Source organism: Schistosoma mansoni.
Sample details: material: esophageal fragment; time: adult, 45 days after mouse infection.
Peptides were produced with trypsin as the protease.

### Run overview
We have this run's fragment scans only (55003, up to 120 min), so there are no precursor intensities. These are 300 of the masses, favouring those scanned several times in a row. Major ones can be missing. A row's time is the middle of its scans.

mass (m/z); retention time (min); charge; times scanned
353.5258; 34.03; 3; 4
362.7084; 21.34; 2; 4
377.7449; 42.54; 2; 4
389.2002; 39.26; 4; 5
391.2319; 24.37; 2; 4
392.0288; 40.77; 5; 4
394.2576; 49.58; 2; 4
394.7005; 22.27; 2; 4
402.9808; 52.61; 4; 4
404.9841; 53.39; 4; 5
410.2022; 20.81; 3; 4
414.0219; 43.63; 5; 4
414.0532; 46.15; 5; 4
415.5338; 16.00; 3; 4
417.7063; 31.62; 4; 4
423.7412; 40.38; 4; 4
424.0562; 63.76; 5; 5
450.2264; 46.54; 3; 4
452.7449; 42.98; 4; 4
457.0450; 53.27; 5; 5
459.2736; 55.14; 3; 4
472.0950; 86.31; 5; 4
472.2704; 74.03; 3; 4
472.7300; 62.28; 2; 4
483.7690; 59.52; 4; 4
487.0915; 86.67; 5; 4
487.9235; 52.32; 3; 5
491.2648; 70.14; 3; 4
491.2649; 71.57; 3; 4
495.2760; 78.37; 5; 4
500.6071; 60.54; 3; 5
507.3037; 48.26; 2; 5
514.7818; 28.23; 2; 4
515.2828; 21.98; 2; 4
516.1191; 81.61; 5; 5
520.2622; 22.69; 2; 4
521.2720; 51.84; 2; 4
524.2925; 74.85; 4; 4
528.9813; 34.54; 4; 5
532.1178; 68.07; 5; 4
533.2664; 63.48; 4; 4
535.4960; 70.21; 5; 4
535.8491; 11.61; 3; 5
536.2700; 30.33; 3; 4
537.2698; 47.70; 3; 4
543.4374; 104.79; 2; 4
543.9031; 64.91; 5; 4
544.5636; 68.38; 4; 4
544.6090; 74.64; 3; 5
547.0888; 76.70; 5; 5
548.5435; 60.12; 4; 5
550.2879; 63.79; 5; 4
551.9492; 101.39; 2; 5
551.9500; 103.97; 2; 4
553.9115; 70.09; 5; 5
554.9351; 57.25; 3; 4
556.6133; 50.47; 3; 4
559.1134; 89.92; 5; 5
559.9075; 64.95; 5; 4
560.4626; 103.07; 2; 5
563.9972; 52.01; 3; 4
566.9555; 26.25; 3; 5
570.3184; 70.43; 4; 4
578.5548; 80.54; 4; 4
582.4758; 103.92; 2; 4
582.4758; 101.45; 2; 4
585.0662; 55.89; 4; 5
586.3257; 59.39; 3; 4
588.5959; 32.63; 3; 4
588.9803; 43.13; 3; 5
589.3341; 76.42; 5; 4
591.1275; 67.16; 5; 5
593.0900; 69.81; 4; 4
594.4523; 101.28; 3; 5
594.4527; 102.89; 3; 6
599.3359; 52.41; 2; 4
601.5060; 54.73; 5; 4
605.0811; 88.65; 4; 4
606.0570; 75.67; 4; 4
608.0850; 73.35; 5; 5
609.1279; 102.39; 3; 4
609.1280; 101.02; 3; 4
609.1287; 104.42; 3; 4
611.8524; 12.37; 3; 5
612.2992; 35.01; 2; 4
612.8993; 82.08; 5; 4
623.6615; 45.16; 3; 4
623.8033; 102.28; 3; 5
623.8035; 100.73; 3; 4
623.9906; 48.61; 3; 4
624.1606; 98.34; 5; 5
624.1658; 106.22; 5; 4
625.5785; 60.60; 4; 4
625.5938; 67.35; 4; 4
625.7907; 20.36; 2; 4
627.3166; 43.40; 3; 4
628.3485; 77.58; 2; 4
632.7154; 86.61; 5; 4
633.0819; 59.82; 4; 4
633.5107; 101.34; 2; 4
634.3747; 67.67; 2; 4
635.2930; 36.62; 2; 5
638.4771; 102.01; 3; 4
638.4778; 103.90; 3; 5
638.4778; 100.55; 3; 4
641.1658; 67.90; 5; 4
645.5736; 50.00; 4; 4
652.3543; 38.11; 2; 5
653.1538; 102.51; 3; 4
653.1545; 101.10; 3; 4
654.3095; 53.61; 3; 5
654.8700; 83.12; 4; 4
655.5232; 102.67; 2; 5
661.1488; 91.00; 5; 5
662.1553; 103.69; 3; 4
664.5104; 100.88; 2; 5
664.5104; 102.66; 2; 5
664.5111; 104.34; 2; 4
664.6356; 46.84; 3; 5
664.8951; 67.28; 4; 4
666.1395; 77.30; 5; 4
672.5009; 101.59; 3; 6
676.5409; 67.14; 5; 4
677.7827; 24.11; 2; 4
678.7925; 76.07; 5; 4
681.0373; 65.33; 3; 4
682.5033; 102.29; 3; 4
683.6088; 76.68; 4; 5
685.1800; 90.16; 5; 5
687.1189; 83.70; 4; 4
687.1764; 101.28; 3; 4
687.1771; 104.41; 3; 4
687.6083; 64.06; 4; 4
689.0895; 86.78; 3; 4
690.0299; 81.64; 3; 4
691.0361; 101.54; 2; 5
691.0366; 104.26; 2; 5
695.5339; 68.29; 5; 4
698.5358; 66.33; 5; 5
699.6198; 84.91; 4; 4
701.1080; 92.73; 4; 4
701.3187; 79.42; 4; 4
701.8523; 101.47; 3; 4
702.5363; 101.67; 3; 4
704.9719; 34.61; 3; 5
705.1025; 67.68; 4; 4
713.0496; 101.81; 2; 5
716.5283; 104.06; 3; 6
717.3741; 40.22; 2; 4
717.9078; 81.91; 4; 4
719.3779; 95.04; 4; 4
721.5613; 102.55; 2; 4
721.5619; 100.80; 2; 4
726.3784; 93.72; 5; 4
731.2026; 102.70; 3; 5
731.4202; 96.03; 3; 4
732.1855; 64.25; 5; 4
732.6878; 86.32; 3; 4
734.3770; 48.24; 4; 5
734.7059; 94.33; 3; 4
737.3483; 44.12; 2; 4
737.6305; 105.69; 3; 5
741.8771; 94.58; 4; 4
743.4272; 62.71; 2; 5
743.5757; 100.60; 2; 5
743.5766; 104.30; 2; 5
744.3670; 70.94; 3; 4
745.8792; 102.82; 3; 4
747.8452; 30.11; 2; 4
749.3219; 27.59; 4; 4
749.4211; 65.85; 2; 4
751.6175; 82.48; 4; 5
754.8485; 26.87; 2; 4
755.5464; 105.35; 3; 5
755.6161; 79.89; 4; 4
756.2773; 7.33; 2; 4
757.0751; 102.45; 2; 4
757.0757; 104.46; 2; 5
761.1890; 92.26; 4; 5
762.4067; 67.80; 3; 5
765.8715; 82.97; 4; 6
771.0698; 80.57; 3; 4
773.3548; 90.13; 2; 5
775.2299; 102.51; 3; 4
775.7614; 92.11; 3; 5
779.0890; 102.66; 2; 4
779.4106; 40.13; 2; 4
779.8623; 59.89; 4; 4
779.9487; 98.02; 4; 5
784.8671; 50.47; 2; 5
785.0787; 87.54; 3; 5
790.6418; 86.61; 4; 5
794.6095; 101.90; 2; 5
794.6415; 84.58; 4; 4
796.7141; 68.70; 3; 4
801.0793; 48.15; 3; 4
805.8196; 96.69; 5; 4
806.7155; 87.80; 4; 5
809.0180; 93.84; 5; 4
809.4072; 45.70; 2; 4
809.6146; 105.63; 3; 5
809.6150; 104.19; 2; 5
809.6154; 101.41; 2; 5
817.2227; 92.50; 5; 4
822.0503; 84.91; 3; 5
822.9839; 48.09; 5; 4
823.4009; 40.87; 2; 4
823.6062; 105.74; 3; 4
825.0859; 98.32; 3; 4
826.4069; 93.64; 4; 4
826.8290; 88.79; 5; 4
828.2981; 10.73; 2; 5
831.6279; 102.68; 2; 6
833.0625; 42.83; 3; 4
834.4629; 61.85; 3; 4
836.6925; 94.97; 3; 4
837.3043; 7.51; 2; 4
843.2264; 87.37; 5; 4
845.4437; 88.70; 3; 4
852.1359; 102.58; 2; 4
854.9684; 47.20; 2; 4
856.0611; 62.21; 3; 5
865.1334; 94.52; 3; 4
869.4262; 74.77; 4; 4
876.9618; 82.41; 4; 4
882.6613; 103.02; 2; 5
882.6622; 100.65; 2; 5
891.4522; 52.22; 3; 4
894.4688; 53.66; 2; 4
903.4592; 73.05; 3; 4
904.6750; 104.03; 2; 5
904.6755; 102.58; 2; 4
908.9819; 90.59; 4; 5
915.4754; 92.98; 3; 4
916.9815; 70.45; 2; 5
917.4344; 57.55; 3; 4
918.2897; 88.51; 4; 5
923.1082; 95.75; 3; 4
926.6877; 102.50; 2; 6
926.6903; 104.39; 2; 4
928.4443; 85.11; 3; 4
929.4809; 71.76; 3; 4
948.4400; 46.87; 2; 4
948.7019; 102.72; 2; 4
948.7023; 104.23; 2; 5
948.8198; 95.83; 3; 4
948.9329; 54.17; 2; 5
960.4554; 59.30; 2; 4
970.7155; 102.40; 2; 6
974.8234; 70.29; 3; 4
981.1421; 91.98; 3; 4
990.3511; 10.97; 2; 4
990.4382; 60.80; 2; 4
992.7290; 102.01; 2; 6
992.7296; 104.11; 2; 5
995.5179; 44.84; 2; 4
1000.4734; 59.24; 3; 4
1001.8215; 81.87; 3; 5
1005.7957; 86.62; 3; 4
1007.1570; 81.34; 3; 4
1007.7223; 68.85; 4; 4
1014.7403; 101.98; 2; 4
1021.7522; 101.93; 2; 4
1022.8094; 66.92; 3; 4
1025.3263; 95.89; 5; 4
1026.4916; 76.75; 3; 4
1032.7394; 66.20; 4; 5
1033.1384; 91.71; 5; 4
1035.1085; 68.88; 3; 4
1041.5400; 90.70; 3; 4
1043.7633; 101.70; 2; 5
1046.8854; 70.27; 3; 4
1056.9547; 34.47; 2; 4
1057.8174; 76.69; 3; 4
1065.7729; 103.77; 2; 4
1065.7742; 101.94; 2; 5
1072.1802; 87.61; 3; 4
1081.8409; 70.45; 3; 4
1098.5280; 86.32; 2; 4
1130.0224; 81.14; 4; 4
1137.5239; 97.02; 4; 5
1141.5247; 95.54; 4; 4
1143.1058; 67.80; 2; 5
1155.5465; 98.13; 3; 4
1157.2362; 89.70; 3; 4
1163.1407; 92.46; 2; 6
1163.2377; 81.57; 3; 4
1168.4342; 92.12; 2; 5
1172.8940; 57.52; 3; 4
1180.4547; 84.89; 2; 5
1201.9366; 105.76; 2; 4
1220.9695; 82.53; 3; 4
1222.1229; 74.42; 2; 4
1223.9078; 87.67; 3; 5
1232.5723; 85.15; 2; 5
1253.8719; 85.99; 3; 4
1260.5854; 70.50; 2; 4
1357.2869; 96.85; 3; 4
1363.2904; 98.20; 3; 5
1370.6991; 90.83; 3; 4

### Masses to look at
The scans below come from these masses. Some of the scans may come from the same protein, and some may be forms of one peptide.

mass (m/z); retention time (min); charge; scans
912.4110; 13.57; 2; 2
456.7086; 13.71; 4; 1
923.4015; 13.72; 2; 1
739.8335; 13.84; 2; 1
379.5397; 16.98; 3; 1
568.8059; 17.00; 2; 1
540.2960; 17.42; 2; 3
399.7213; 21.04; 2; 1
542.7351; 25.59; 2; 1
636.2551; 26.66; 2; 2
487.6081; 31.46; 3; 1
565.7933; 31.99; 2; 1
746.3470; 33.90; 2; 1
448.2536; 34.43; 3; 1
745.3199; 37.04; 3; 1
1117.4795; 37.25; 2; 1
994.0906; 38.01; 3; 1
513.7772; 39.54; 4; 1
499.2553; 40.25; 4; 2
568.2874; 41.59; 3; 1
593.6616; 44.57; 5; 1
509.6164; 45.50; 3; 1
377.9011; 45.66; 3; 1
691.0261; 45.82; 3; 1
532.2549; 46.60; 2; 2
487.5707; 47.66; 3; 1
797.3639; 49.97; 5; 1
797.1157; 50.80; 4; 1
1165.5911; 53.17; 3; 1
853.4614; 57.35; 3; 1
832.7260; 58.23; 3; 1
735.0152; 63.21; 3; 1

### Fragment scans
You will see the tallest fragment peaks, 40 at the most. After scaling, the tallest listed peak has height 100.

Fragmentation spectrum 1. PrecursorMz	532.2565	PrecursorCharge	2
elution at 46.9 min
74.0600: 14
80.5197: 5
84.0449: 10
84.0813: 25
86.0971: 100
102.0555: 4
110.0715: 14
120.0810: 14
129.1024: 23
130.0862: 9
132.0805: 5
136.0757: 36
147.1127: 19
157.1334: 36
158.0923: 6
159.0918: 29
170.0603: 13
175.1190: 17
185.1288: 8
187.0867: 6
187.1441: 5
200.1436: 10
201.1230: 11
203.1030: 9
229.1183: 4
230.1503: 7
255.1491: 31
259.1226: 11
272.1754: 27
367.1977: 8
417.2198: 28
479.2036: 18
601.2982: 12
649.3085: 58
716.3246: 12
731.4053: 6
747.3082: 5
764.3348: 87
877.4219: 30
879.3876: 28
Likeliest peptide: WLDGLSC(+57.02)GR (prob. 90%)
Ions assigned: y1 175.1190, y4 479.2036, y6 649.3085, y7 764.3348, y8 877.4219, y1-NH3 158.0923, y7-NH3 747.3082, a2 272.1754, LS internal 201.1230, LD internal 229.1183, Imm-L/I 86.0971, Imm-W 159.0918

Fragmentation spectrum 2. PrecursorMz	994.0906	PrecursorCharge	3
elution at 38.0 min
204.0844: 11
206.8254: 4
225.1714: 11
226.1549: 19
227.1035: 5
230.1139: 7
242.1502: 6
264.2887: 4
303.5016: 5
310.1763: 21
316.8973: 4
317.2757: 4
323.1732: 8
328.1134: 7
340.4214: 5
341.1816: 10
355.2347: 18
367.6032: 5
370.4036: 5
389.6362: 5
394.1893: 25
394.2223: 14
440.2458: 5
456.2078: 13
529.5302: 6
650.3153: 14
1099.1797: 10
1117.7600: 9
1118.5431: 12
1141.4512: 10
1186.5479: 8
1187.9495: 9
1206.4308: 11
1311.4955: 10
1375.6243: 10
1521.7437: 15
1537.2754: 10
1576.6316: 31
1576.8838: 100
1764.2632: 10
Likeliest peptide: KPDDWDDAM(+15.99)DGEWERPQKDNPEYK (prob. 90%)
Ions assigned: y2 310.1763, y5 650.3153, y9 1118.5431, b2 226.1549, b3 341.1816, b4 456.2078, b3-H2O 323.1732

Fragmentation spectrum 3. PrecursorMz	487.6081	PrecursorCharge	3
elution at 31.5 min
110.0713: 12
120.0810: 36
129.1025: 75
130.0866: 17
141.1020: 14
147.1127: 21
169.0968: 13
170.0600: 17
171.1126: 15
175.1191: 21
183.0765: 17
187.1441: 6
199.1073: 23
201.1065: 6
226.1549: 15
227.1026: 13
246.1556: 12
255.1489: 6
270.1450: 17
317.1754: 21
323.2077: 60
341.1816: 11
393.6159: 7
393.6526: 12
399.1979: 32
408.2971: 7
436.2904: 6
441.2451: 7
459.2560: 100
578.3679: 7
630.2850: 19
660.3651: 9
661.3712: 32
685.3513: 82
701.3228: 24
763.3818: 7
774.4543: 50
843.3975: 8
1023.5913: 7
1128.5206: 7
Likeliest peptide: TPAAPPKIPEPGSAK (prob. 99%)
Ions assigned: y1 147.1127, y5 459.2560, y7 685.3513, y10 1023.5913, b2 199.1073, b3 270.1450, b4 341.1816, y1-H2O 129.1025, y1-NH3 130.0866, y5-H2O 441.2451, a2 171.1126, PPK internal 323.2077, PPKI internal 436.2904

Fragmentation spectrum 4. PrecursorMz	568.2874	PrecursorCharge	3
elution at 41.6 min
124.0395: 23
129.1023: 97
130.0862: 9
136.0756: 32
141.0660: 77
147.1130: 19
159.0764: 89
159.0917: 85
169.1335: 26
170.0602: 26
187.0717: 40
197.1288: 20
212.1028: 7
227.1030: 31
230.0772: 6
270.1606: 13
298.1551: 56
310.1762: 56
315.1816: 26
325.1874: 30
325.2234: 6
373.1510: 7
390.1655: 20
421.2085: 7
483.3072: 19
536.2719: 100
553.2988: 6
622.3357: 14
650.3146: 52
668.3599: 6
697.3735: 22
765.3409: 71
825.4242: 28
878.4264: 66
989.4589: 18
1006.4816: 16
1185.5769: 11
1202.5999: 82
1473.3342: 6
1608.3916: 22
Likeliest peptide: GEWKPVQIDNPEYK (prob. 99%)
Ions assigned: y1 147.1130, y2 310.1762, y4 536.2719, y5 650.3146, y6 765.3409, y7 878.4264, y8 1006.4816, y10 1202.5999, b2 187.0717, b3 373.1510, b6 697.3735, b7 825.4242, y1-H2O 129.1023, y1-NH3 130.0862, y3-H2O 421.2085, y8-NH3 989.4589, y10-NH3 1185.5769, a2 159.0764, PV-CO internal 169.1335, PV internal 197.1288, NP internal 212.1028, PE internal 227.1030, DN internal 230.0772, WK internal 315.1816, PVQ internal 325.1874, KPV internal 325.2234, PEY internal 390.1655, PVQID internal 553.2988, Imm-Y 136.0756, Imm-W 159.0917

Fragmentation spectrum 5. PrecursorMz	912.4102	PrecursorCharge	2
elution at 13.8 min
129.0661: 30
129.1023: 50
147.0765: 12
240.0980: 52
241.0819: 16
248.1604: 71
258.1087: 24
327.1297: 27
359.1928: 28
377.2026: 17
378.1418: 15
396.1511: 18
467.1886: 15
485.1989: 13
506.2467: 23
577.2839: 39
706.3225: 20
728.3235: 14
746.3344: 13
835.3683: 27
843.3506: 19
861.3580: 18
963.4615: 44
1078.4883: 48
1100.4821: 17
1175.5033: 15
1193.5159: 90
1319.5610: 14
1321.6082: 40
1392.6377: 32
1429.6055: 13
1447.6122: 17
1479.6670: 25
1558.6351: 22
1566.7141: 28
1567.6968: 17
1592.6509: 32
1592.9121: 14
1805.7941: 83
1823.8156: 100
Likeliest peptide: EQSSAKDDKEEAEETK (prob. 99%)
Ions assigned: y2 248.1604, y3 377.2026, y4 506.2467, y5 577.2839, y6 706.3225, y7 835.3683, y8 963.4615, y9 1078.4883, y10 1193.5159, y11 1321.6082, y12 1392.6377, y13 1479.6670, y14 1566.7141, b2 258.1087, b7 746.3344, b8 861.3580, b13 1447.6122, y1-H2O 129.1023, y3-H2O 359.1928, y10-H2O 1175.5033, b2-H2O 240.0980, b2-NH3 241.0819, b3-H2O 327.1297, b5-H2O 485.1989, b7-H2O 728.3235, b8-H2O 843.3506, b10-H2O 1100.4821, b13-H2O 1429.6055, b14-H2O 1558.6351, precursor 1823.8156

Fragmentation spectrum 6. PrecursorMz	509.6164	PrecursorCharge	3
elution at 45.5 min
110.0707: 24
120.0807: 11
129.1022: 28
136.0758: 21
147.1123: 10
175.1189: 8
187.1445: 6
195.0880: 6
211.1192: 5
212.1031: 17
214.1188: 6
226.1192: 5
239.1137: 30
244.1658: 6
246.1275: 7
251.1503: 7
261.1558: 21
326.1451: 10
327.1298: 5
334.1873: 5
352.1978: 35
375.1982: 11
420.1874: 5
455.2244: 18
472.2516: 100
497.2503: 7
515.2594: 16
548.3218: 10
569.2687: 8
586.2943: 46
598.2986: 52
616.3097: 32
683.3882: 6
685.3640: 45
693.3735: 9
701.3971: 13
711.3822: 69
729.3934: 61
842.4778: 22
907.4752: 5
Likeliest peptide: THLYTLIVNPNNK (prob. 99%)
Ions assigned: y1 147.1123, y2 261.1558, y3 375.1982, y4 472.2516, y5 586.2943, y6 685.3640, b2 239.1137, b3 352.1978, b4 515.2594, b5 616.3097, b6 729.3934, b7 842.4778, y1-H2O 129.1022, y4-NH3 455.2244, y5-NH3 569.2687, b3-H2O 334.1873, b4-H2O 497.2503, b5-H2O 598.2986, b6-H2O 711.3822, a2 211.1192, a6 701.3971, NP internal 212.1031, VN internal 214.1188, HL internal 251.1503, NPN internal 326.1451, Imm-H 110.0707, Imm-Y 136.0758

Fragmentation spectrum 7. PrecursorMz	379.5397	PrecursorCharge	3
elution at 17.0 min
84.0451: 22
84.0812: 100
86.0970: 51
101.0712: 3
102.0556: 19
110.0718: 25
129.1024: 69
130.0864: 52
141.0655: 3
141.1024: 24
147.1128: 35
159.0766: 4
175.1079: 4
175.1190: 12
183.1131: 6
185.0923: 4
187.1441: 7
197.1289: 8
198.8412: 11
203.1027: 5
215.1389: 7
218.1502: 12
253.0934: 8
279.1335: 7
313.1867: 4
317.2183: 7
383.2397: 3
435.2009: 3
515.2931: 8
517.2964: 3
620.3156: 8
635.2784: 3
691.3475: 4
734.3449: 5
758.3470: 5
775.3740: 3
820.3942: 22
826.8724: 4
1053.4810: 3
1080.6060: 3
Likeliest peptide: (+57.02)-KRYDAEVAK (prob. 35%); else K(+57.02)RYDAEVAK (prob. 30%); else KRYD(+57.02)AEVAK (prob. 5%)
Ions assigned (first sequence): y1 147.1128, y2 218.1502, y3 317.2183, y5 517.2964, b4 620.3156, b5 691.3475, b6 820.3942, y1-H2O 129.1024, y1-NH3 130.0864, RYD internal 435.2009, Imm-E-H2O 84.0451, Imm-K-NH3 84.0812, Imm-E 102.0556

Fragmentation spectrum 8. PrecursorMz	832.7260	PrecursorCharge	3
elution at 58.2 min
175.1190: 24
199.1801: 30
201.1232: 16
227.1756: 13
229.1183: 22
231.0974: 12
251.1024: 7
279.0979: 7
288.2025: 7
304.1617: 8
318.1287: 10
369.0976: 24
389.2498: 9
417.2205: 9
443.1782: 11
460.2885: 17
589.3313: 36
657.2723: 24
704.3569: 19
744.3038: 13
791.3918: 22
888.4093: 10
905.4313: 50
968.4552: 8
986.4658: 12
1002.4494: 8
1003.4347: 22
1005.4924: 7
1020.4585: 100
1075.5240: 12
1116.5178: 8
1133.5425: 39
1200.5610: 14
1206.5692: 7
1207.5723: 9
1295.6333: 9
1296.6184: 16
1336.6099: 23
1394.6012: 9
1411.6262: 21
Likeliest peptide: LITESPDTEVDYLDNSDEATLR (prob. 99%)
Ions assigned: y1 175.1190, y2 288.2025, y3 389.2498, y4 460.2885, y5 589.3313, y6 704.3569, y7 791.3918, y8 905.4313, y9 1020.4585, y10 1133.5425, y12 1411.6262, b2 227.1756, b9 986.4658, b11 1200.5610, y8-NH3 888.4093, y9-H2O 1002.4494, y9-NH3 1003.4347, y10-NH3 1116.5178, y12-NH3 1394.6012, b9-H2O 968.4552, a2 199.1801, EV-CO internal 201.1232, EV internal 229.1183, TE internal 231.0974, DY-CO internal 251.1024, DY internal 279.0979, TES internal 318.1287, PDTE internal 443.1782, PDTEVD internal 657.2723

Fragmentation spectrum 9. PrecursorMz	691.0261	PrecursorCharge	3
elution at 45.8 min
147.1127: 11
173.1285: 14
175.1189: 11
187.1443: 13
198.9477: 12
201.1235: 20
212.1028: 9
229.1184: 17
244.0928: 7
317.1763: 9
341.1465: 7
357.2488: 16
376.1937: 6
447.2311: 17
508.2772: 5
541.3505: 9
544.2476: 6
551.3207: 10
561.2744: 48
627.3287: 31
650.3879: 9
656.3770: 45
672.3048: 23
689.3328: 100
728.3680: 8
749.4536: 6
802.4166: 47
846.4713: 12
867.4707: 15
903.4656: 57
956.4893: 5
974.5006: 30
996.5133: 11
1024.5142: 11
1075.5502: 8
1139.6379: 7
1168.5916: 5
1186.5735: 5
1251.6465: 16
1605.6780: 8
Likeliest peptide: KIWLDPNETATIQNANSR (prob. 99%)
Ions assigned: y1 175.1189, y3 376.1937, y4 447.2311, y5 561.2744, y6 689.3328, y7 802.4166, y8 903.4656, y9 974.5006, y10 1075.5502, b4 541.3505, b5 656.3770, b7 867.4707, b8 996.5133, b10 1168.5916, y5-NH3 544.2476, y6-NH3 672.3048, y9-H2O 956.4893, y11-H2O 1186.5735, b11-H2O 1251.6465, LD-CO internal 201.1235, PN internal 212.1028, LD internal 229.1184, NE internal 244.0928, PNE internal 341.1465

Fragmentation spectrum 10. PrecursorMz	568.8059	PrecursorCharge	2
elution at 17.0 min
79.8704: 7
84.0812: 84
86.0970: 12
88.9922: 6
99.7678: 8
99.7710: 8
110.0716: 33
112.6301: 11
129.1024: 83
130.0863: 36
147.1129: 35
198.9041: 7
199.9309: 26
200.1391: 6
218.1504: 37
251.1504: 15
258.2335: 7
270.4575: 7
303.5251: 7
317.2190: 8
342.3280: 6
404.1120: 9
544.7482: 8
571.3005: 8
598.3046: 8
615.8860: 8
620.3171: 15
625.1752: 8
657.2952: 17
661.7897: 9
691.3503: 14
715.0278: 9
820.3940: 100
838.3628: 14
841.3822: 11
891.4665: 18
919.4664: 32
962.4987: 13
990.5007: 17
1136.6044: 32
Likeliest peptide: (+57.02)-KRYDAEVAK (prob. 55%); else K(+57.02)RYDAEVAK (prob. 15%)
Ions assigned (first sequence): y1 147.1129, y2 218.1504, y3 317.2190, b4 620.3171, b5 691.3503, b6 820.3940, b7 919.4664, b8 990.5007, y1-H2O 129.1024, y1-NH3 130.0863, y2-H2O 200.1391, a7 891.4665, precursor 1136.6044, Imm-K-NH3 84.0812

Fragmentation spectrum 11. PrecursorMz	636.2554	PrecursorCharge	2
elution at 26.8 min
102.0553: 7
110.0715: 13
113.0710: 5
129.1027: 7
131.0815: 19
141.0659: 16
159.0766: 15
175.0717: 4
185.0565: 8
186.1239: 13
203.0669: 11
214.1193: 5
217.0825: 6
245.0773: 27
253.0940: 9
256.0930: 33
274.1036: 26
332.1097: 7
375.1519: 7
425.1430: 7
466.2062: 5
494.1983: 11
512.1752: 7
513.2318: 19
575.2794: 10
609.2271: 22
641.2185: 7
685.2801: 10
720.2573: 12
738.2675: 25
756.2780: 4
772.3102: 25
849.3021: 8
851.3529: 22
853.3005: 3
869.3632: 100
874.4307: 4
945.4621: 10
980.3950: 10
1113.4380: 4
Likeliest peptide: ASDEPSGDHDEL (prob. 99%)
Ions assigned: y4 513.2318, y6 685.2801, y7 772.3102, y8 869.3632, y10 1113.4380, b2 159.0766, b3 274.1036, y8-H2O 851.3529, y9-H2O 980.3950, b2-H2O 141.0659, b3-H2O 256.0930, a2 131.0815, SD-CO internal 175.0717, SD-H2O internal 185.0565, SD internal 203.0669, DE-CO internal 217.0825, DE internal 245.0773, DH internal 253.0940, SDE internal 332.1097, GDHD internal 425.1430, PSGDH internal 494.1983, PSGDHD internal 609.2271, Imm-E 102.0553, Imm-H 110.0715

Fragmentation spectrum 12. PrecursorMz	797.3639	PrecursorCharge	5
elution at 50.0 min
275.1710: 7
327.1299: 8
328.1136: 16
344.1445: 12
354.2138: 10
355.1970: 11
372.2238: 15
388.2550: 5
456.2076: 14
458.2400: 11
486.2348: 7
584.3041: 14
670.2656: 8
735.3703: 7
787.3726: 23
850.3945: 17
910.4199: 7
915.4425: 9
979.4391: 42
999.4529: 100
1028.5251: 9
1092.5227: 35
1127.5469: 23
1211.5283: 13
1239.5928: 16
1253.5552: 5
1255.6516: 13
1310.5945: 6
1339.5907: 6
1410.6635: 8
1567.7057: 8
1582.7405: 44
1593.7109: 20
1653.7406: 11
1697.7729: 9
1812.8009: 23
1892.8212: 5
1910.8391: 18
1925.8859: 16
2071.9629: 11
Likeliest peptide: IDDPNDKKPDDWVDEQFIDDPDDKKPDNWDQPK (prob. 90%)
Ions assigned: y3 372.2238, y6 787.3726, y8 999.4529, y9 1127.5469, y10 1255.6516, y13 1582.7405, y14 1697.7729, y15 1812.8009, y16 1925.8859, b3 344.1445, b6 670.2656, b11 1253.5552, b14 1653.7406, b16 1910.8391, y3-H2O 354.2138, y3-NH3 355.1970, b16-H2O 1892.8212, DPN internal 327.1299, DDP internal 328.1136, KPDD internal 456.2076, PDDKK internal 584.3041

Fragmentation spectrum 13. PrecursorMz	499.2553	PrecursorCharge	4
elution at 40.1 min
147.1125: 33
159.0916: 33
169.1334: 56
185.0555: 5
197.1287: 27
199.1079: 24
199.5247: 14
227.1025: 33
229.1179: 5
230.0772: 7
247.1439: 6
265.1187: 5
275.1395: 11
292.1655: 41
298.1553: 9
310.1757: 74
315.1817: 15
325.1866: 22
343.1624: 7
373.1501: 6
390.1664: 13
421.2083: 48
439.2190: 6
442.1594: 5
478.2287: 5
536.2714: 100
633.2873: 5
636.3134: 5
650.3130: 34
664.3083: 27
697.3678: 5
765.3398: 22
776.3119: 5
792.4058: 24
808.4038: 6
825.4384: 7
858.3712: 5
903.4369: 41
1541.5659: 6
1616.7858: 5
Relative to scan 4, the neutral mass is about 291.15 Da heavier. The peaks in common include scan 4's y1, y2, y4, y5 and y6. Moved by the same mass: that scan's b2 to 478.2287 (b4 here), b3 to 664.3083 (b5 here).
Likeliest peptide: YKGEWKPVQIDNPEYK (prob. 99%)
Ions assigned: y1 147.1125, y2 310.1757, y3 439.2190, y4 536.2714, y5 650.3130, y6 765.3398, b2 292.1655, b4 478.2287, b5 664.3083, b6 792.4058, y3-H2O 421.2083, y5-NH3 633.2873, b2-NH3 275.1395, a5 636.3134, PV-CO internal 169.1334, PV internal 197.1287, PE-CO internal 199.1079, PE internal 227.1025, ID internal 229.1179, DN internal 230.0772, WK internal 315.1817, PVQ internal 325.1866, IDN internal 343.1624, GEW internal 373.1501, PEY internal 390.1664, Imm-W 159.0916

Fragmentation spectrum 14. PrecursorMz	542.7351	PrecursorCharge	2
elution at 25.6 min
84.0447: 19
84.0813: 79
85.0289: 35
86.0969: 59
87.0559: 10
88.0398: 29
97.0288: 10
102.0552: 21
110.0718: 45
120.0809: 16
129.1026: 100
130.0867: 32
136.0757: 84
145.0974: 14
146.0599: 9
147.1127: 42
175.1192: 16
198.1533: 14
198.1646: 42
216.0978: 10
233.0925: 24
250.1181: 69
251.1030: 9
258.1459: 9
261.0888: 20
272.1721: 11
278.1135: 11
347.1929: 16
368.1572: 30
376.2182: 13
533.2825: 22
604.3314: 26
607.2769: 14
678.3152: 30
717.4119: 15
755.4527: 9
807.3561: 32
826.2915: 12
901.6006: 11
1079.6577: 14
Likeliest peptide: NYEAMEAEK (prob. 99%)
Ions assigned: y1 147.1127, y3 347.1929, y5 607.2769, y6 678.3152, y7 807.3561, b2 278.1135, y1-H2O 129.1026, y1-NH3 130.0867, y2-H2O 258.1459, b2-NH3 261.0888, a1 87.0559, a2 250.1181, Imm-E-H2O 84.0447, Imm-K-NH3 84.0813, Imm-E 102.0552, Imm-Y 136.0757
Probably co-isolated: TEHILDAASK, charge 2, m/z 542.79; its peaks: b3 368.1572, y4 376.2182, y6 604.3314, y7 717.4119

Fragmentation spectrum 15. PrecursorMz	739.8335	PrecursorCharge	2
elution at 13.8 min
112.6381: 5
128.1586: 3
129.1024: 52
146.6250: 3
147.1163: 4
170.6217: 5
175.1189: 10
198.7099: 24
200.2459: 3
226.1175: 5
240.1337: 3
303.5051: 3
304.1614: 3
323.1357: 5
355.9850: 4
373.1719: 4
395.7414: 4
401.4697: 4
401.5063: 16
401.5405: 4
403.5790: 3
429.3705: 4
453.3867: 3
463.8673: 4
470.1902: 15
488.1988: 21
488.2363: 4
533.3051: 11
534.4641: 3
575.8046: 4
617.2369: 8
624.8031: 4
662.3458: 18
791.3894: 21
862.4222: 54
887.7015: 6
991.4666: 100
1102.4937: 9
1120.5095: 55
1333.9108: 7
Likeliest peptide: DDKEEAEETKER (prob. 99%)
Ions assigned: y1 175.1189, y2 304.1614, y4 533.3051, y5 662.3458, y6 791.3894, y7 862.4222, y8 991.4666, y9 1120.5095, y10++ 624.8031, b4 488.1988, b5 617.2369, y9-H2O 1102.4937, b4-H2O 470.1902, DKE internal 373.1719, EETK internal 488.2363

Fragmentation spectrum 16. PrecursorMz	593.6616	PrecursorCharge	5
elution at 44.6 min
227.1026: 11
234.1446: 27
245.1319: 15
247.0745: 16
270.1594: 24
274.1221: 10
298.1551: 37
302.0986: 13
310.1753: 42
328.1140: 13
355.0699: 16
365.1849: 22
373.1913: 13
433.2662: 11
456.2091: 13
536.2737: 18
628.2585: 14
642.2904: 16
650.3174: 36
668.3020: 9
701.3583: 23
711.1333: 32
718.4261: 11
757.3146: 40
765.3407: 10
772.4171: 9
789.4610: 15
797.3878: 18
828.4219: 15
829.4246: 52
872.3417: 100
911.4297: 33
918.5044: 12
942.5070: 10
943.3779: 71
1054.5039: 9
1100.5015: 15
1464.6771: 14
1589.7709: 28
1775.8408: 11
Compared with scan 2, the neutral mass is about 15.98 Da lighter. Recurring here: scan 2's b4, y2 and y5.
Likeliest peptide: KPDDWDDAMDGEWERPQKDNPEYK (prob. 90%)
Ions assigned: y2 310.1753, y4 536.2737, y5 650.3174, y6 765.3407, y12 1589.7709, y14 1775.8408, b4 456.2091, b5 642.2904, b6 757.3146, b7 872.3417, b8 943.3779, PE internal 227.1026, MD internal 247.0745, DDA internal 302.0986, PDD internal 328.1140

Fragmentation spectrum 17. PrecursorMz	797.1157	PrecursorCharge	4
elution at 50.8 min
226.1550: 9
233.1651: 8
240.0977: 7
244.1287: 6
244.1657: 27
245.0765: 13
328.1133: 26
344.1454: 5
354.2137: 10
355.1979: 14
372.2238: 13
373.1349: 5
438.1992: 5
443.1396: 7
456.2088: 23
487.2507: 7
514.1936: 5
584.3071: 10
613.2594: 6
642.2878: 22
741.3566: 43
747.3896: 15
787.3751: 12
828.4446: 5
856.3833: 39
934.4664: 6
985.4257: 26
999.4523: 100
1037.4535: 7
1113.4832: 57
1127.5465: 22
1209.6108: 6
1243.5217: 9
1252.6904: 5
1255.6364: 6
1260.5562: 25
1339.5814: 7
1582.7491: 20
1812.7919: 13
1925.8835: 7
Compared with scan 12, the neutral mass is about 797.35 Da lighter. The peaks in common include scan 12's y3, y6, y8, y9, y10, y13, y15 and y16. Moved by the same mass: that scan's b11 to 456.2088 (b4 here), b14 to 856.3833 (b7 here), b16 to 1113.4832 (b9 here).
Likeliest peptide: KPDDWVDEQFIDDPDDKKPDNWDQPK (prob. 99%)
Ions assigned: y2 244.1657, y3 372.2238, y4 487.2507, y4++ 244.1287, y6 787.3751, y8 999.4523, y9 1127.5465, y10 1255.6364, y13 1582.7491, y15 1812.7919, y16 1925.8835, b2 226.1550, b4 456.2088, b5 642.2878, b6 741.3566, b7 856.3833, b8 985.4257, b9 1113.4832, b10 1260.5562, y3-H2O 354.2137, y3-NH3 355.1979, b4-H2O 438.1992, b10-NH3 1243.5217, DE internal 245.0765, PDD internal 328.1133, VDE internal 344.1454, DEQ internal 373.1349, DDPD internal 443.1396, PDDW internal 514.1936, PDDKK internal 584.3071, PDDWV internal 613.2594

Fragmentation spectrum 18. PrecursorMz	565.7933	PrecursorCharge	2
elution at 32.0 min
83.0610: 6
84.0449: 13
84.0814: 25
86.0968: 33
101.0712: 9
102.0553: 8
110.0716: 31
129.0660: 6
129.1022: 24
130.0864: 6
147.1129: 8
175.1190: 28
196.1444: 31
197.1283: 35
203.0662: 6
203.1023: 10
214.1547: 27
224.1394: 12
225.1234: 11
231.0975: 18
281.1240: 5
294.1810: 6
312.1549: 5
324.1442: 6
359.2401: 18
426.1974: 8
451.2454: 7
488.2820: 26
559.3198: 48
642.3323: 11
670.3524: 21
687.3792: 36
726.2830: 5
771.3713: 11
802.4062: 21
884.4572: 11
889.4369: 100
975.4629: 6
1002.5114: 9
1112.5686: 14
Likeliest peptide: QLSDQAEALR (prob. 99%)
Ions assigned: y1 175.1190, y3 359.2401, y4 488.2820, y5 559.3198, y6 687.3792, y7 802.4062, y8 889.4369, y6-NH3 670.3524, b2-H2O 224.1394, b2-NH3 225.1234, b3-NH3 312.1549, b4-H2O 426.1974, a1 101.0712, a2 214.1547, SD internal 203.0662, Imm-E-H2O 84.0449, Imm-L/I 86.0968, Imm-E 102.0553

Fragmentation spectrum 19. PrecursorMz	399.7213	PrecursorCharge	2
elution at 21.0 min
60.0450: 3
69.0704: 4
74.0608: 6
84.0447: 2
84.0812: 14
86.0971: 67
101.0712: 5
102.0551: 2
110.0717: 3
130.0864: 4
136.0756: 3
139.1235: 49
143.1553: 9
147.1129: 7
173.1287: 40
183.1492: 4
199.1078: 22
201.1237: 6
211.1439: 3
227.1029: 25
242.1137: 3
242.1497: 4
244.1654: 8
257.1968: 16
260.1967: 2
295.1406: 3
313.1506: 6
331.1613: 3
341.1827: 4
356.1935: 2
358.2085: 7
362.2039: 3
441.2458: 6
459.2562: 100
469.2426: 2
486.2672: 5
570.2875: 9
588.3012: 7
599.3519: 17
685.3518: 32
Relative to scan 3, this peptide measures about 662.37 Da lighter. Shared peaks include that scan's y1, y5 and y7.
Likeliest peptide: IPEPGSAK (prob. 99%)
Ions assigned: y1 147.1129, y4 362.2039, y5 459.2562, y6 588.3012, y7 685.3518, b2 211.1439, y1-NH3 130.0864, y2-NH3 201.1237, y5-H2O 441.2458, y6-H2O 570.2875, a2 183.1492, PE-CO internal 199.1078, PE internal 227.1029, PGS internal 242.1137, PGSA internal 313.1506, Imm-S 60.0450, Imm-E-H2O 84.0447, Imm-K-NH3 84.0812, Imm-L/I 86.0971, Imm-E 102.0551

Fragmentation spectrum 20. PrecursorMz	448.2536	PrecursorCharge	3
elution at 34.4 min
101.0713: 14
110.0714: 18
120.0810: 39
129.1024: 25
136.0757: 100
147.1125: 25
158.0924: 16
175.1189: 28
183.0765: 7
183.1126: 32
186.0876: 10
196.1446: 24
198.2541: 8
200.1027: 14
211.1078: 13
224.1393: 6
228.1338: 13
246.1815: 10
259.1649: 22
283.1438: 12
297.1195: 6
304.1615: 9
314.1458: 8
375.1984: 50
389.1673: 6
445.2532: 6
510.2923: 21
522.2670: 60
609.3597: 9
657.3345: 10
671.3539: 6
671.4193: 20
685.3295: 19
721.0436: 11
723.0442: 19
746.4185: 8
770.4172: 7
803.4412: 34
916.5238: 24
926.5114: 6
Likeliest peptide: LNAQLGHVTYVK (prob. 99%)
Ions assigned: y1 147.1125, y2 246.1815, y4 510.2923, y5 609.3597, y6 746.4185, y7 803.4412, y8 916.5238, b2 228.1338, y1-H2O 129.1024, b2-NH3 211.1078, NAQ internal 314.1458, Imm-Q 101.0713, Imm-H 110.0714, Imm-Y 136.0757

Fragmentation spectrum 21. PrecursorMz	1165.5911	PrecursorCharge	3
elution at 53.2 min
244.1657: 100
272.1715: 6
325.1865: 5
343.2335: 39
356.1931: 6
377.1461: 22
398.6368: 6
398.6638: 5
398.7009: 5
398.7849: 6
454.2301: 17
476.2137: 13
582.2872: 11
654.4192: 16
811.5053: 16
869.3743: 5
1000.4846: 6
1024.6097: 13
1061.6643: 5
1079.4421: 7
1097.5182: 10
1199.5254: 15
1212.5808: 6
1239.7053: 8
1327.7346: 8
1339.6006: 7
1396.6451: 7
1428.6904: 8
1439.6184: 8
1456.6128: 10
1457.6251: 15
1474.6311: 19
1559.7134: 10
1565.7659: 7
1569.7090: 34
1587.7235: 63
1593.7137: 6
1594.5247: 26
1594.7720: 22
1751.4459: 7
Likeliest peptide: SSNSGTGVSHGLDSSTIPLNEQSSQNVNQLIVPK (prob. 60%)
Ions assigned: y2 244.1657, y3 343.2335, y7 811.5053, y9 1024.6097, y11 1239.7053, b13 1199.5254, b16 1474.6311, b17 1587.7235, b16-H2O 1456.6128, b16-NH3 1457.6251, b17-H2O 1569.7090, PLN internal 325.1865, NQL internal 356.1931, PLNE internal 454.2301, PLNEQ internal 582.2872

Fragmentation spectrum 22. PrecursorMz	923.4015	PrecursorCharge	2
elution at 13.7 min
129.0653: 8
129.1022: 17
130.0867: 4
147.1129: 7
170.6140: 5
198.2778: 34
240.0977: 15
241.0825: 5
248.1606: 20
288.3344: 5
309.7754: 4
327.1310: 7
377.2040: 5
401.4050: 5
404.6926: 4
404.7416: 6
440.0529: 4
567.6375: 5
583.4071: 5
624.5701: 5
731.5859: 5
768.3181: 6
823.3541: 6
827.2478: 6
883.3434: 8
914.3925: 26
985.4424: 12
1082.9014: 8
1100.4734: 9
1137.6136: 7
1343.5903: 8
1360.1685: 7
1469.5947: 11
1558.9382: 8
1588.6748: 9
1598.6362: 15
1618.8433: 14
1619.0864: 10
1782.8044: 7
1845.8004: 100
Likeliest peptide: EQSSAKDDKEEAEETK, carrying a sodium ion in place of a proton (+21.982 Da) at an undetermined site (prob. 40%)
Ions assigned: y1 147.1129, y2 248.1606, y3 377.2040, y8 985.4424, y9 1100.4734, y11 1343.5903, y14 1588.6748, b13 1469.5947, b14 1598.6362, y1-H2O 129.1022, y1-NH3 130.0867, b2-H2O 240.0977, b2-NH3 241.0825, b3-H2O 327.1310, precursor-H2O++ 914.3925, precursor 1845.8004

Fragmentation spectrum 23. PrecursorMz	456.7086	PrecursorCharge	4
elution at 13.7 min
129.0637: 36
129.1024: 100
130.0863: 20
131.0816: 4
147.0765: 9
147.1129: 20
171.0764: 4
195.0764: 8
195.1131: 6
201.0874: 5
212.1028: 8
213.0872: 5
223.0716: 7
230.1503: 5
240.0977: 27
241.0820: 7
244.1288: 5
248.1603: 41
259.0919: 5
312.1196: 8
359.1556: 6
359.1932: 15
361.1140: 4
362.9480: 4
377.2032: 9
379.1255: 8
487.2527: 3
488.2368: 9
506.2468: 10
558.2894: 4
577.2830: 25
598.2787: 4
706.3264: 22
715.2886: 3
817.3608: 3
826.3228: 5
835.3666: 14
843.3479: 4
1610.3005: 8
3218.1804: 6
The same neutral mass as scan 5, in a different charge state and at about the same time. Recurring here: that scan's y2, y3, y4, y5, y6 and y7.
Likeliest peptide: EQSSAKDDKEEAEETK (prob. 90%)
Ions assigned: y1 147.1129, y2 248.1603, y3 377.2032, y4 506.2468, y5 577.2830, y6 706.3264, y7 835.3666, y1-H2O 129.1024, y1-NH3 130.0863, y2-H2O 230.1503, y3-H2O 359.1932, y4-H2O 488.2368, y7-H2O 817.3608, b2-H2O 240.0977, b2-NH3 241.0820, b8-H2O 843.3479, EA internal 201.0874, KD internal 244.1288, EE internal 259.0919, KDD internal 359.1556, KDDK internal 487.2527

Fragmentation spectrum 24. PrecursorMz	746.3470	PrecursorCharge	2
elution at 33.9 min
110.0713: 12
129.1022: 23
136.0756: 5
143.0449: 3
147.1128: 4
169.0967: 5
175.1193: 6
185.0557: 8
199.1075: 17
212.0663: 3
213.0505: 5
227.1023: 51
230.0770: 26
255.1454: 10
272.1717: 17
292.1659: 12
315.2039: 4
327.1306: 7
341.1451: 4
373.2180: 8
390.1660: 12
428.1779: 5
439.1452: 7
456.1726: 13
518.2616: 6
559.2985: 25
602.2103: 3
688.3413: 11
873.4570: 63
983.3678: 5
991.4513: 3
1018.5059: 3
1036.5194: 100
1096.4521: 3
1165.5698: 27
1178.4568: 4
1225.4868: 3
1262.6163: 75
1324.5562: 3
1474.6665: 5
Likeliest peptide: DNPEYKGEWTPR (prob. 99%)
Ions assigned: y1 175.1193, y2 272.1717, y3 373.2180, y4 559.2985, y5 688.3413, y7 873.4570, y8 1036.5194, y9 1165.5698, y10 1262.6163, b2 230.0770, b3 327.1306, b4 456.1726, y2-NH3 255.1454, y8-H2O 1018.5059, b2-H2O 212.0663, b2-NH3 213.0505, b4-NH3 439.1452, b5-NH3 602.2103, a4 428.1779, TP internal 199.1075, PE internal 227.1023, YK internal 292.1659, NPE internal 341.1451, PEY internal 390.1660, PEYK internal 518.2616, Imm-Y 136.0756

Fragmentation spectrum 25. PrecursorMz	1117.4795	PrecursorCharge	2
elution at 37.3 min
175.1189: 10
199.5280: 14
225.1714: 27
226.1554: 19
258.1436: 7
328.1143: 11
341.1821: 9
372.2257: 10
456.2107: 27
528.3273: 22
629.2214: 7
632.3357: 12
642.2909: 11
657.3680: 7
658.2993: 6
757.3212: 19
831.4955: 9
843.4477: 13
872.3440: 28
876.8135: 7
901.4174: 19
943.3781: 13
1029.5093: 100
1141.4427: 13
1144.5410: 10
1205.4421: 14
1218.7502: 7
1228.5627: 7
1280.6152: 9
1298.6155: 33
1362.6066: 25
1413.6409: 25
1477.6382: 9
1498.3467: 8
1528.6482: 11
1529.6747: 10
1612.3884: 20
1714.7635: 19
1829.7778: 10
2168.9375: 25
Against scan 2, this peptide measures about 746.31 Da lighter. Recurring here: scan 2's b2, b3 and b4.
Likeliest peptide: KPDDWDDAM(+15.99)DGEWERPQK (prob. 99%)
Ions assigned: y3 372.2257, y4 528.3273, y5 657.3680, y6 843.4477, y8 1029.5093, y9 1144.5410, y11 1362.6066, y12 1477.6382, b2 226.1554, b3 341.1821, b4 456.2107, b5 642.2909, b6 757.3212, b7 872.3440, b8 943.3781, b10 1205.4421, y2-NH3 258.1436, y11-CH4SO 1298.6155, y12-CH4SO 1413.6409, y15-CH4SO 1829.7778, b10-CH4SO 1141.4427, PDD internal 328.1143, PDDWD internal 629.2214

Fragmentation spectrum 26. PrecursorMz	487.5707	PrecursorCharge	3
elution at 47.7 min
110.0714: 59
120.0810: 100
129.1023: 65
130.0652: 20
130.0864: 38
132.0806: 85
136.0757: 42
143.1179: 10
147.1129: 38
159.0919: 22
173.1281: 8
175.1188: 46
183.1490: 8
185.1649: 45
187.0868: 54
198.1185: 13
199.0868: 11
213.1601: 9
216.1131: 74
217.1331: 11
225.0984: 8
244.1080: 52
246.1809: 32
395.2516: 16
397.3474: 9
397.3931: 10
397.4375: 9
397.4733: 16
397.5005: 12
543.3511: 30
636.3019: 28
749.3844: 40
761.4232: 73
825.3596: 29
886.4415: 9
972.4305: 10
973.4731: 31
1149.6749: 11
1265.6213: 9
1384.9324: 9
Likeliest peptide: GWFPSHIC(+57.02)TEVK (prob. 99%)
Ions assigned: y1 147.1129, y2 246.1809, y5 636.3019, y6 749.3844, y7 886.4415, y8 973.4731, b2 244.1080, y1-H2O 129.1023, y1-NH3 130.0864, a2 216.1131, SH internal 225.0984, Imm-H 110.0714, Imm-F 120.0810, Imm-W 159.0919

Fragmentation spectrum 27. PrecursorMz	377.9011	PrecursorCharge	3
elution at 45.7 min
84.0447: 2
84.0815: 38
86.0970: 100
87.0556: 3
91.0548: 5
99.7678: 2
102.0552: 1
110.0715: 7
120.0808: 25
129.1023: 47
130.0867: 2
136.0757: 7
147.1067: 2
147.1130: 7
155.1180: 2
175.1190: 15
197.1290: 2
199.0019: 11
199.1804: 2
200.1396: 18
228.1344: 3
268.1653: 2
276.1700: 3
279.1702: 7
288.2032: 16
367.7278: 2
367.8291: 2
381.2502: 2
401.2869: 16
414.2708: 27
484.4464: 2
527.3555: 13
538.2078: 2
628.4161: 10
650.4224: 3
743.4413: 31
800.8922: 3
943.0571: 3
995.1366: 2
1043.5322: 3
Likeliest peptide: LFKDNLIIR (prob. 98%)
Ions assigned: y1 175.1190, y2 288.2032, y3 401.2869, y5 628.4161, y6 743.4413, NL-CO internal 200.1396, NL internal 228.1344, FK internal 276.1700, Imm-K-NH3 84.0815, Imm-L/I 86.0970, Imm-N 87.0556, Imm-F 120.0808

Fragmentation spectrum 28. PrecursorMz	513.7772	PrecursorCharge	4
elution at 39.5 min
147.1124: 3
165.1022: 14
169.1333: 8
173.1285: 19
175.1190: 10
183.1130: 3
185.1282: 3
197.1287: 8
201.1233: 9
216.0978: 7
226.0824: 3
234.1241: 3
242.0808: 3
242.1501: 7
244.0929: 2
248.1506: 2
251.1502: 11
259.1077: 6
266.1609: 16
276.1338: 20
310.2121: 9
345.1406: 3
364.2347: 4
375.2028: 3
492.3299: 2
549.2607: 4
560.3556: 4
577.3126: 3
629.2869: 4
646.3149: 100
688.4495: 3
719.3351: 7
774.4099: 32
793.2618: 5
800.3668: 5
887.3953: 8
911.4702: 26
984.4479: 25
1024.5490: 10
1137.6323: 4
Likeliest peptide: FQVTNEPVLLHKPGSTER (prob. 99%)
Ions assigned: y1 175.1190, y5 549.2607, y6 646.3149, y7 774.4099, y8 911.4702, y9 1024.5490, y10 1137.6323, b2 276.1338, b3 375.2028, b6 719.3351, y6-NH3 629.2869, b2-NH3 259.1077, PV-CO internal 169.1333, VT-CO internal 173.1285, VT-H2O internal 183.1130, PV internal 197.1287, VT internal 201.1233, TN internal 216.0978, NE-H2O internal 226.0824, NE internal 244.0929, LH internal 251.1502, HK internal 266.1609, PVL internal 310.2121, TNE internal 345.1406, LLH internal 364.2347, LLHK internal 492.3299, PVLLH internal 560.3556, PVLLHK internal 688.4495

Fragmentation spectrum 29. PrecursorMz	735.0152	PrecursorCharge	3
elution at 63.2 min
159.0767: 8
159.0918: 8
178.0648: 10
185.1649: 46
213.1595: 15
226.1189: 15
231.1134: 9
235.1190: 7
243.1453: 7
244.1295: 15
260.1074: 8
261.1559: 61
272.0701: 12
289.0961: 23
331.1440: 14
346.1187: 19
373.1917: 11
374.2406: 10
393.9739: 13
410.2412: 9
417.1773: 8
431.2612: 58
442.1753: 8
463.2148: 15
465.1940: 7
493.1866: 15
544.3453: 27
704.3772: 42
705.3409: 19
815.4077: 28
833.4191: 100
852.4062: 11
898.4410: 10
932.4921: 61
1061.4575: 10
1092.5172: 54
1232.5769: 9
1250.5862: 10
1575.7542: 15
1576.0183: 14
Likeliest peptide: LVC(+57.02)QGFFTGTC(+57.02)VEC(+57.02)LGINK (prob. 99%)
Ions assigned: y2 261.1559, y3 374.2406, y4 431.2612, y5 544.3453, y6 704.3772, y7 833.4191, y8 932.4921, y9 1092.5172, y11 1250.5862, b2 213.1595, b3 373.1917, b6 705.3409, b7 852.4062, y2-H2O 243.1453, y2-NH3 244.1295, y7-H2O 815.4077, y11-H2O 1232.5769, a2 185.1649, TG internal 159.0767, VC(+57.02) internal 260.1074, C(+57.02)Q internal 289.0961, C(+57.02)LG internal 331.1440, C(+57.02)QG internal 346.1187, C(+57.02)QGF internal 493.1866

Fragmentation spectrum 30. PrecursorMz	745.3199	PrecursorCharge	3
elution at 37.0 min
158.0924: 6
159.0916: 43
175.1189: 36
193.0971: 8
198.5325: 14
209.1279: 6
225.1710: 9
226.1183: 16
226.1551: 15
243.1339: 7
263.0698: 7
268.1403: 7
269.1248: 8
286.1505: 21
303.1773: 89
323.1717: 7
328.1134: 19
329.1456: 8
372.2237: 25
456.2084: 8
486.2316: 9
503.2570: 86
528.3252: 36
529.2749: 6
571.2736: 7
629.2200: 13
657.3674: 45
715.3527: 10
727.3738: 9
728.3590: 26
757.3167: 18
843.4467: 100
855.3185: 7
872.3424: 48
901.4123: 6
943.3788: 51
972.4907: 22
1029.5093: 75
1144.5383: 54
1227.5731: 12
Same neutral mass as scan 25, at another charge and at about the same time. The peaks in common include scan 25's b7, b8, y3, y4, y5, y6, y8 and y9.
Likeliest peptide: KPDDWDDAM(+15.99)DGEWERPQK (prob. 99%)
Ions assigned: y3 372.2237, y4 528.3252, y5 657.3674, y6 843.4467, y7 972.4907, y8 1029.5093, y9 1144.5383, b2 226.1551, b4 456.2084, b6 757.3167, b7 872.3424, b8 943.3788, y10-CH4SO 1227.5731, b2-NH3 209.1279, b3-H2O 323.1717, b7-NH3 855.3185, PQ internal 226.1183, M(+15.99)D internal 263.0698, ER-H2O internal 268.1403, ER internal 286.1505, PDD internal 328.1134, PDDWD internal 629.2200, Imm-W 159.0916

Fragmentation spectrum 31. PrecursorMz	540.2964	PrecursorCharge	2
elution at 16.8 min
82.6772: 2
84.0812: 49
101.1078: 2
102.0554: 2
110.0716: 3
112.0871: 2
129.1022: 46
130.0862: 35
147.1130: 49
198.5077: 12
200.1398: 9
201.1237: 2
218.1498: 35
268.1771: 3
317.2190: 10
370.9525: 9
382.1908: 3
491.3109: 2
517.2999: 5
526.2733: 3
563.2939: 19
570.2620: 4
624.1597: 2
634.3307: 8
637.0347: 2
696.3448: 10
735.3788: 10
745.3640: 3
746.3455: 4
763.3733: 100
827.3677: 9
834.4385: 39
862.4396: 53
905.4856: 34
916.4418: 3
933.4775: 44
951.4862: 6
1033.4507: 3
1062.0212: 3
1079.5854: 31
Likeliest peptide: KRYDAEVAK (prob. 99%)
Ions assigned: y1 147.1130, y2 218.1498, y3 317.2190, y5 517.2999, y8 951.4862, b4 563.2939, b5 634.3307, b6 763.3733, b6++ 382.1908, b7 862.4396, b8 933.4775, y1-H2O 129.1022, y1-NH3 130.0862, y2-H2O 200.1398, y2-NH3 201.1237, b2-NH3 268.1771, b6-H2O 745.3640, b6-NH3 746.3455, a1 101.1078, a6 735.3788, a8 905.4856, precursor 1079.5854, Imm-K-NH3 84.0812, Imm-E 102.0554, Imm-R-NH3 112.0871

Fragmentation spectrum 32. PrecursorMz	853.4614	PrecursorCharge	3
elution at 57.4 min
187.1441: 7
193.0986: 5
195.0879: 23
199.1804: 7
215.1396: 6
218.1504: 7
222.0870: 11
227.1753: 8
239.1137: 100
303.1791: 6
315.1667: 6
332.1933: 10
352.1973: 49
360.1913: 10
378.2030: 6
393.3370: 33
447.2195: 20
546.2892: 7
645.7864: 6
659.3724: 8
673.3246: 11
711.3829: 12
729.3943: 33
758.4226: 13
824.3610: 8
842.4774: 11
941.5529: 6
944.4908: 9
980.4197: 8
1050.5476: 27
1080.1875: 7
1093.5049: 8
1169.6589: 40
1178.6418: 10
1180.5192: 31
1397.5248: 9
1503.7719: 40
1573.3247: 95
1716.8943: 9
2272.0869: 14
Against scan 6, this peptide measures about 1031.54 Da heavier. Recurring here: scan 6's b2, b3, b6 and b7. Shifted by that mass: that scan's y1 to 1178.6418 (y10 here), y4 to 1503.7719 (y13 here), y6 to 1716.8943 (y15 here).
Likeliest peptide: THLYTLIVNPNNKYEVLVDNAK (prob. 99%)
Ions assigned: y2 218.1504, y3 332.1933, y4 447.2195, y5 546.2892, y6 659.3724, y9 1050.5476, y10 1178.6418, y13 1503.7719, y15 1716.8943, b2 239.1137, b3 352.1973, b6 729.3943, b7 842.4774, b8 941.5529, y3-NH3 315.1667, b6-H2O 711.3829, TL-CO internal 187.1441, LI-CO internal 199.1804, TL internal 215.1396, LI internal 227.1753, LYT-H2O internal 360.1913, LYT internal 378.2030

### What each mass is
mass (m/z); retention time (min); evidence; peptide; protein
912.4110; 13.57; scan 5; EQSSAKDDKEEAEETK; Calreticulin (Q06814)
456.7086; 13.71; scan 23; EQSSAKDDKEEAEETK; Calreticulin (Q06814)
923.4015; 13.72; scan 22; EQSSAKDDKEEAEETK with a sodium ion in place of a proton (+21.982 Da); the site is not settled (only a guess); Calreticulin (Q06814), if the peptide is right
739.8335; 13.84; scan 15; DDKEEAEETKER; Calreticulin (Q06814)
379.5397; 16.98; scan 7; (+57.02)-KRYDAEVAK (only a guess); Calreticulin (Q06814), if the peptide is right
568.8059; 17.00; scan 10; (+57.02)-KRYDAEVAK (uncertain); Calreticulin (Q06814), if the peptide is right
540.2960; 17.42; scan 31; KRYDAEVAK; Calreticulin (Q06814)
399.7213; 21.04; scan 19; IPEPGSAK; Ribosomal protein L19 (A0A5K4FF17)
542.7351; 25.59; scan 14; NYEAMEAEK; PHB domain-containing protein (A0A5K4F2M4)
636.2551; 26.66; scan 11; ASDEPSGDHDEL; Calreticulin (Q06814)
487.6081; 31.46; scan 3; TPAAPPKIPEPGSAK; Ribosomal protein L19 (A0A5K4FF17)
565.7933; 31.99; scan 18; QLSDQAEALR; Ribosomal protein L19 (A0A5K4FF17)
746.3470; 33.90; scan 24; DNPEYKGEWTPR; Calreticulin (Q06814)
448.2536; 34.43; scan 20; LNAQLGHVTYVK; Putative guanine-nucleotide-exchange-factor (A0A5K4E9U7)
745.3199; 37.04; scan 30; KPDDWDDAM(+15.99)DGEWERPQK; Calreticulin (Q06814)
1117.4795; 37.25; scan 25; KPDDWDDAM(+15.99)DGEWERPQK; Calreticulin (Q06814)
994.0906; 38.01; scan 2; KPDDWDDAM(+15.99)DGEWERPQKDNPEYK; Calreticulin (Q06814)
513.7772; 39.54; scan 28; FQVTNEPVLLHKPGSTER; Multifunctional fusion protein (A0A3Q0KGZ5)
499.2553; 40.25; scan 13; YKGEWKPVQIDNPEYK; Calreticulin (Q06814)
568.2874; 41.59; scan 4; GEWKPVQIDNPEYK; Calreticulin (Q06814)
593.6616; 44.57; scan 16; KPDDWDDAMDGEWERPQKDNPEYK; Calreticulin (Q06814)
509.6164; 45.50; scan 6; THLYTLIVNPNNK; Calreticulin (Q06814)
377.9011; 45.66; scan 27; LFKDNLIIR; Ribosomal protein L19 (A0A5K4FF17)
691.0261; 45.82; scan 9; KIWLDPNETATIQNANSR; Ribosomal protein L19 (A0A5K4FF17)
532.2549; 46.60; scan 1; WLDGLSC(+57.02)GR; Putative guanine-nucleotide-exchange-factor (A0A5K4E9U7)
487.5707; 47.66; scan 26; GWFPSHIC(+57.02)TEVK; Putative guanine-nucleotide-exchange-factor (A0A5K4E9U7)
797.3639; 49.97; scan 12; IDDPNDKKPDDWVDEQFIDDPDDKKPDNWDQPK; Calreticulin (Q06814)
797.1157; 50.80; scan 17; KPDDWVDEQFIDDPDDKKPDNWDQPK; Calreticulin (Q06814)
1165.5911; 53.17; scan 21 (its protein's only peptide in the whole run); SSNSGTGVSHGLDSSTIPLNEQSSQNVNQLIVPK (uncertain); 3bp-1 related rhogap (A0A3Q0KN60), if the peptide is right (rests on one peptide)
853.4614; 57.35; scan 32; THLYTLIVNPNNKYEVLVDNAK; Calreticulin (Q06814)
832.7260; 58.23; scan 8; LITESPDTEVDYLDNSDEATLR; Putative guanine-nucleotide-exchange-factor (A0A5K4E9U7)
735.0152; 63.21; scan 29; LVC(+57.02)QGFFTGTC(+57.02)VEC(+57.02)LGINK; Hypothetical Schistosoma spp. protein UPF0506 (A0A3Q0KNE4)

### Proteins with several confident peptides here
- Scans 1, 8, 20 and 26: 4 peptides of Putative guanine-nucleotide-exchange-factor (A0A5K4E9U7). These scans cover residues 165-186, 694-705, 772-780 and 840-851 of its 904 residues.
- Scans 2, 4, 5, 6, 11, 12, 13, 15, 16, 17, 23, 24, 25, 30, 31 and 32: 13 peptides of Calreticulin (Q06814). These scans cover residues 167-188, 206-238, 247-276, 283-298, 347-373 and 382-393 of its 393 residues. Scans 7, 10 and 22 may belong here too.
- Scans 3, 9, 18, 19 and 27: 5 peptides of Ribosomal protein L19 (A0A5K4FF17). These scans cover residues 22-39, 45-53, 155-164 and 265-279 of its 289 residues.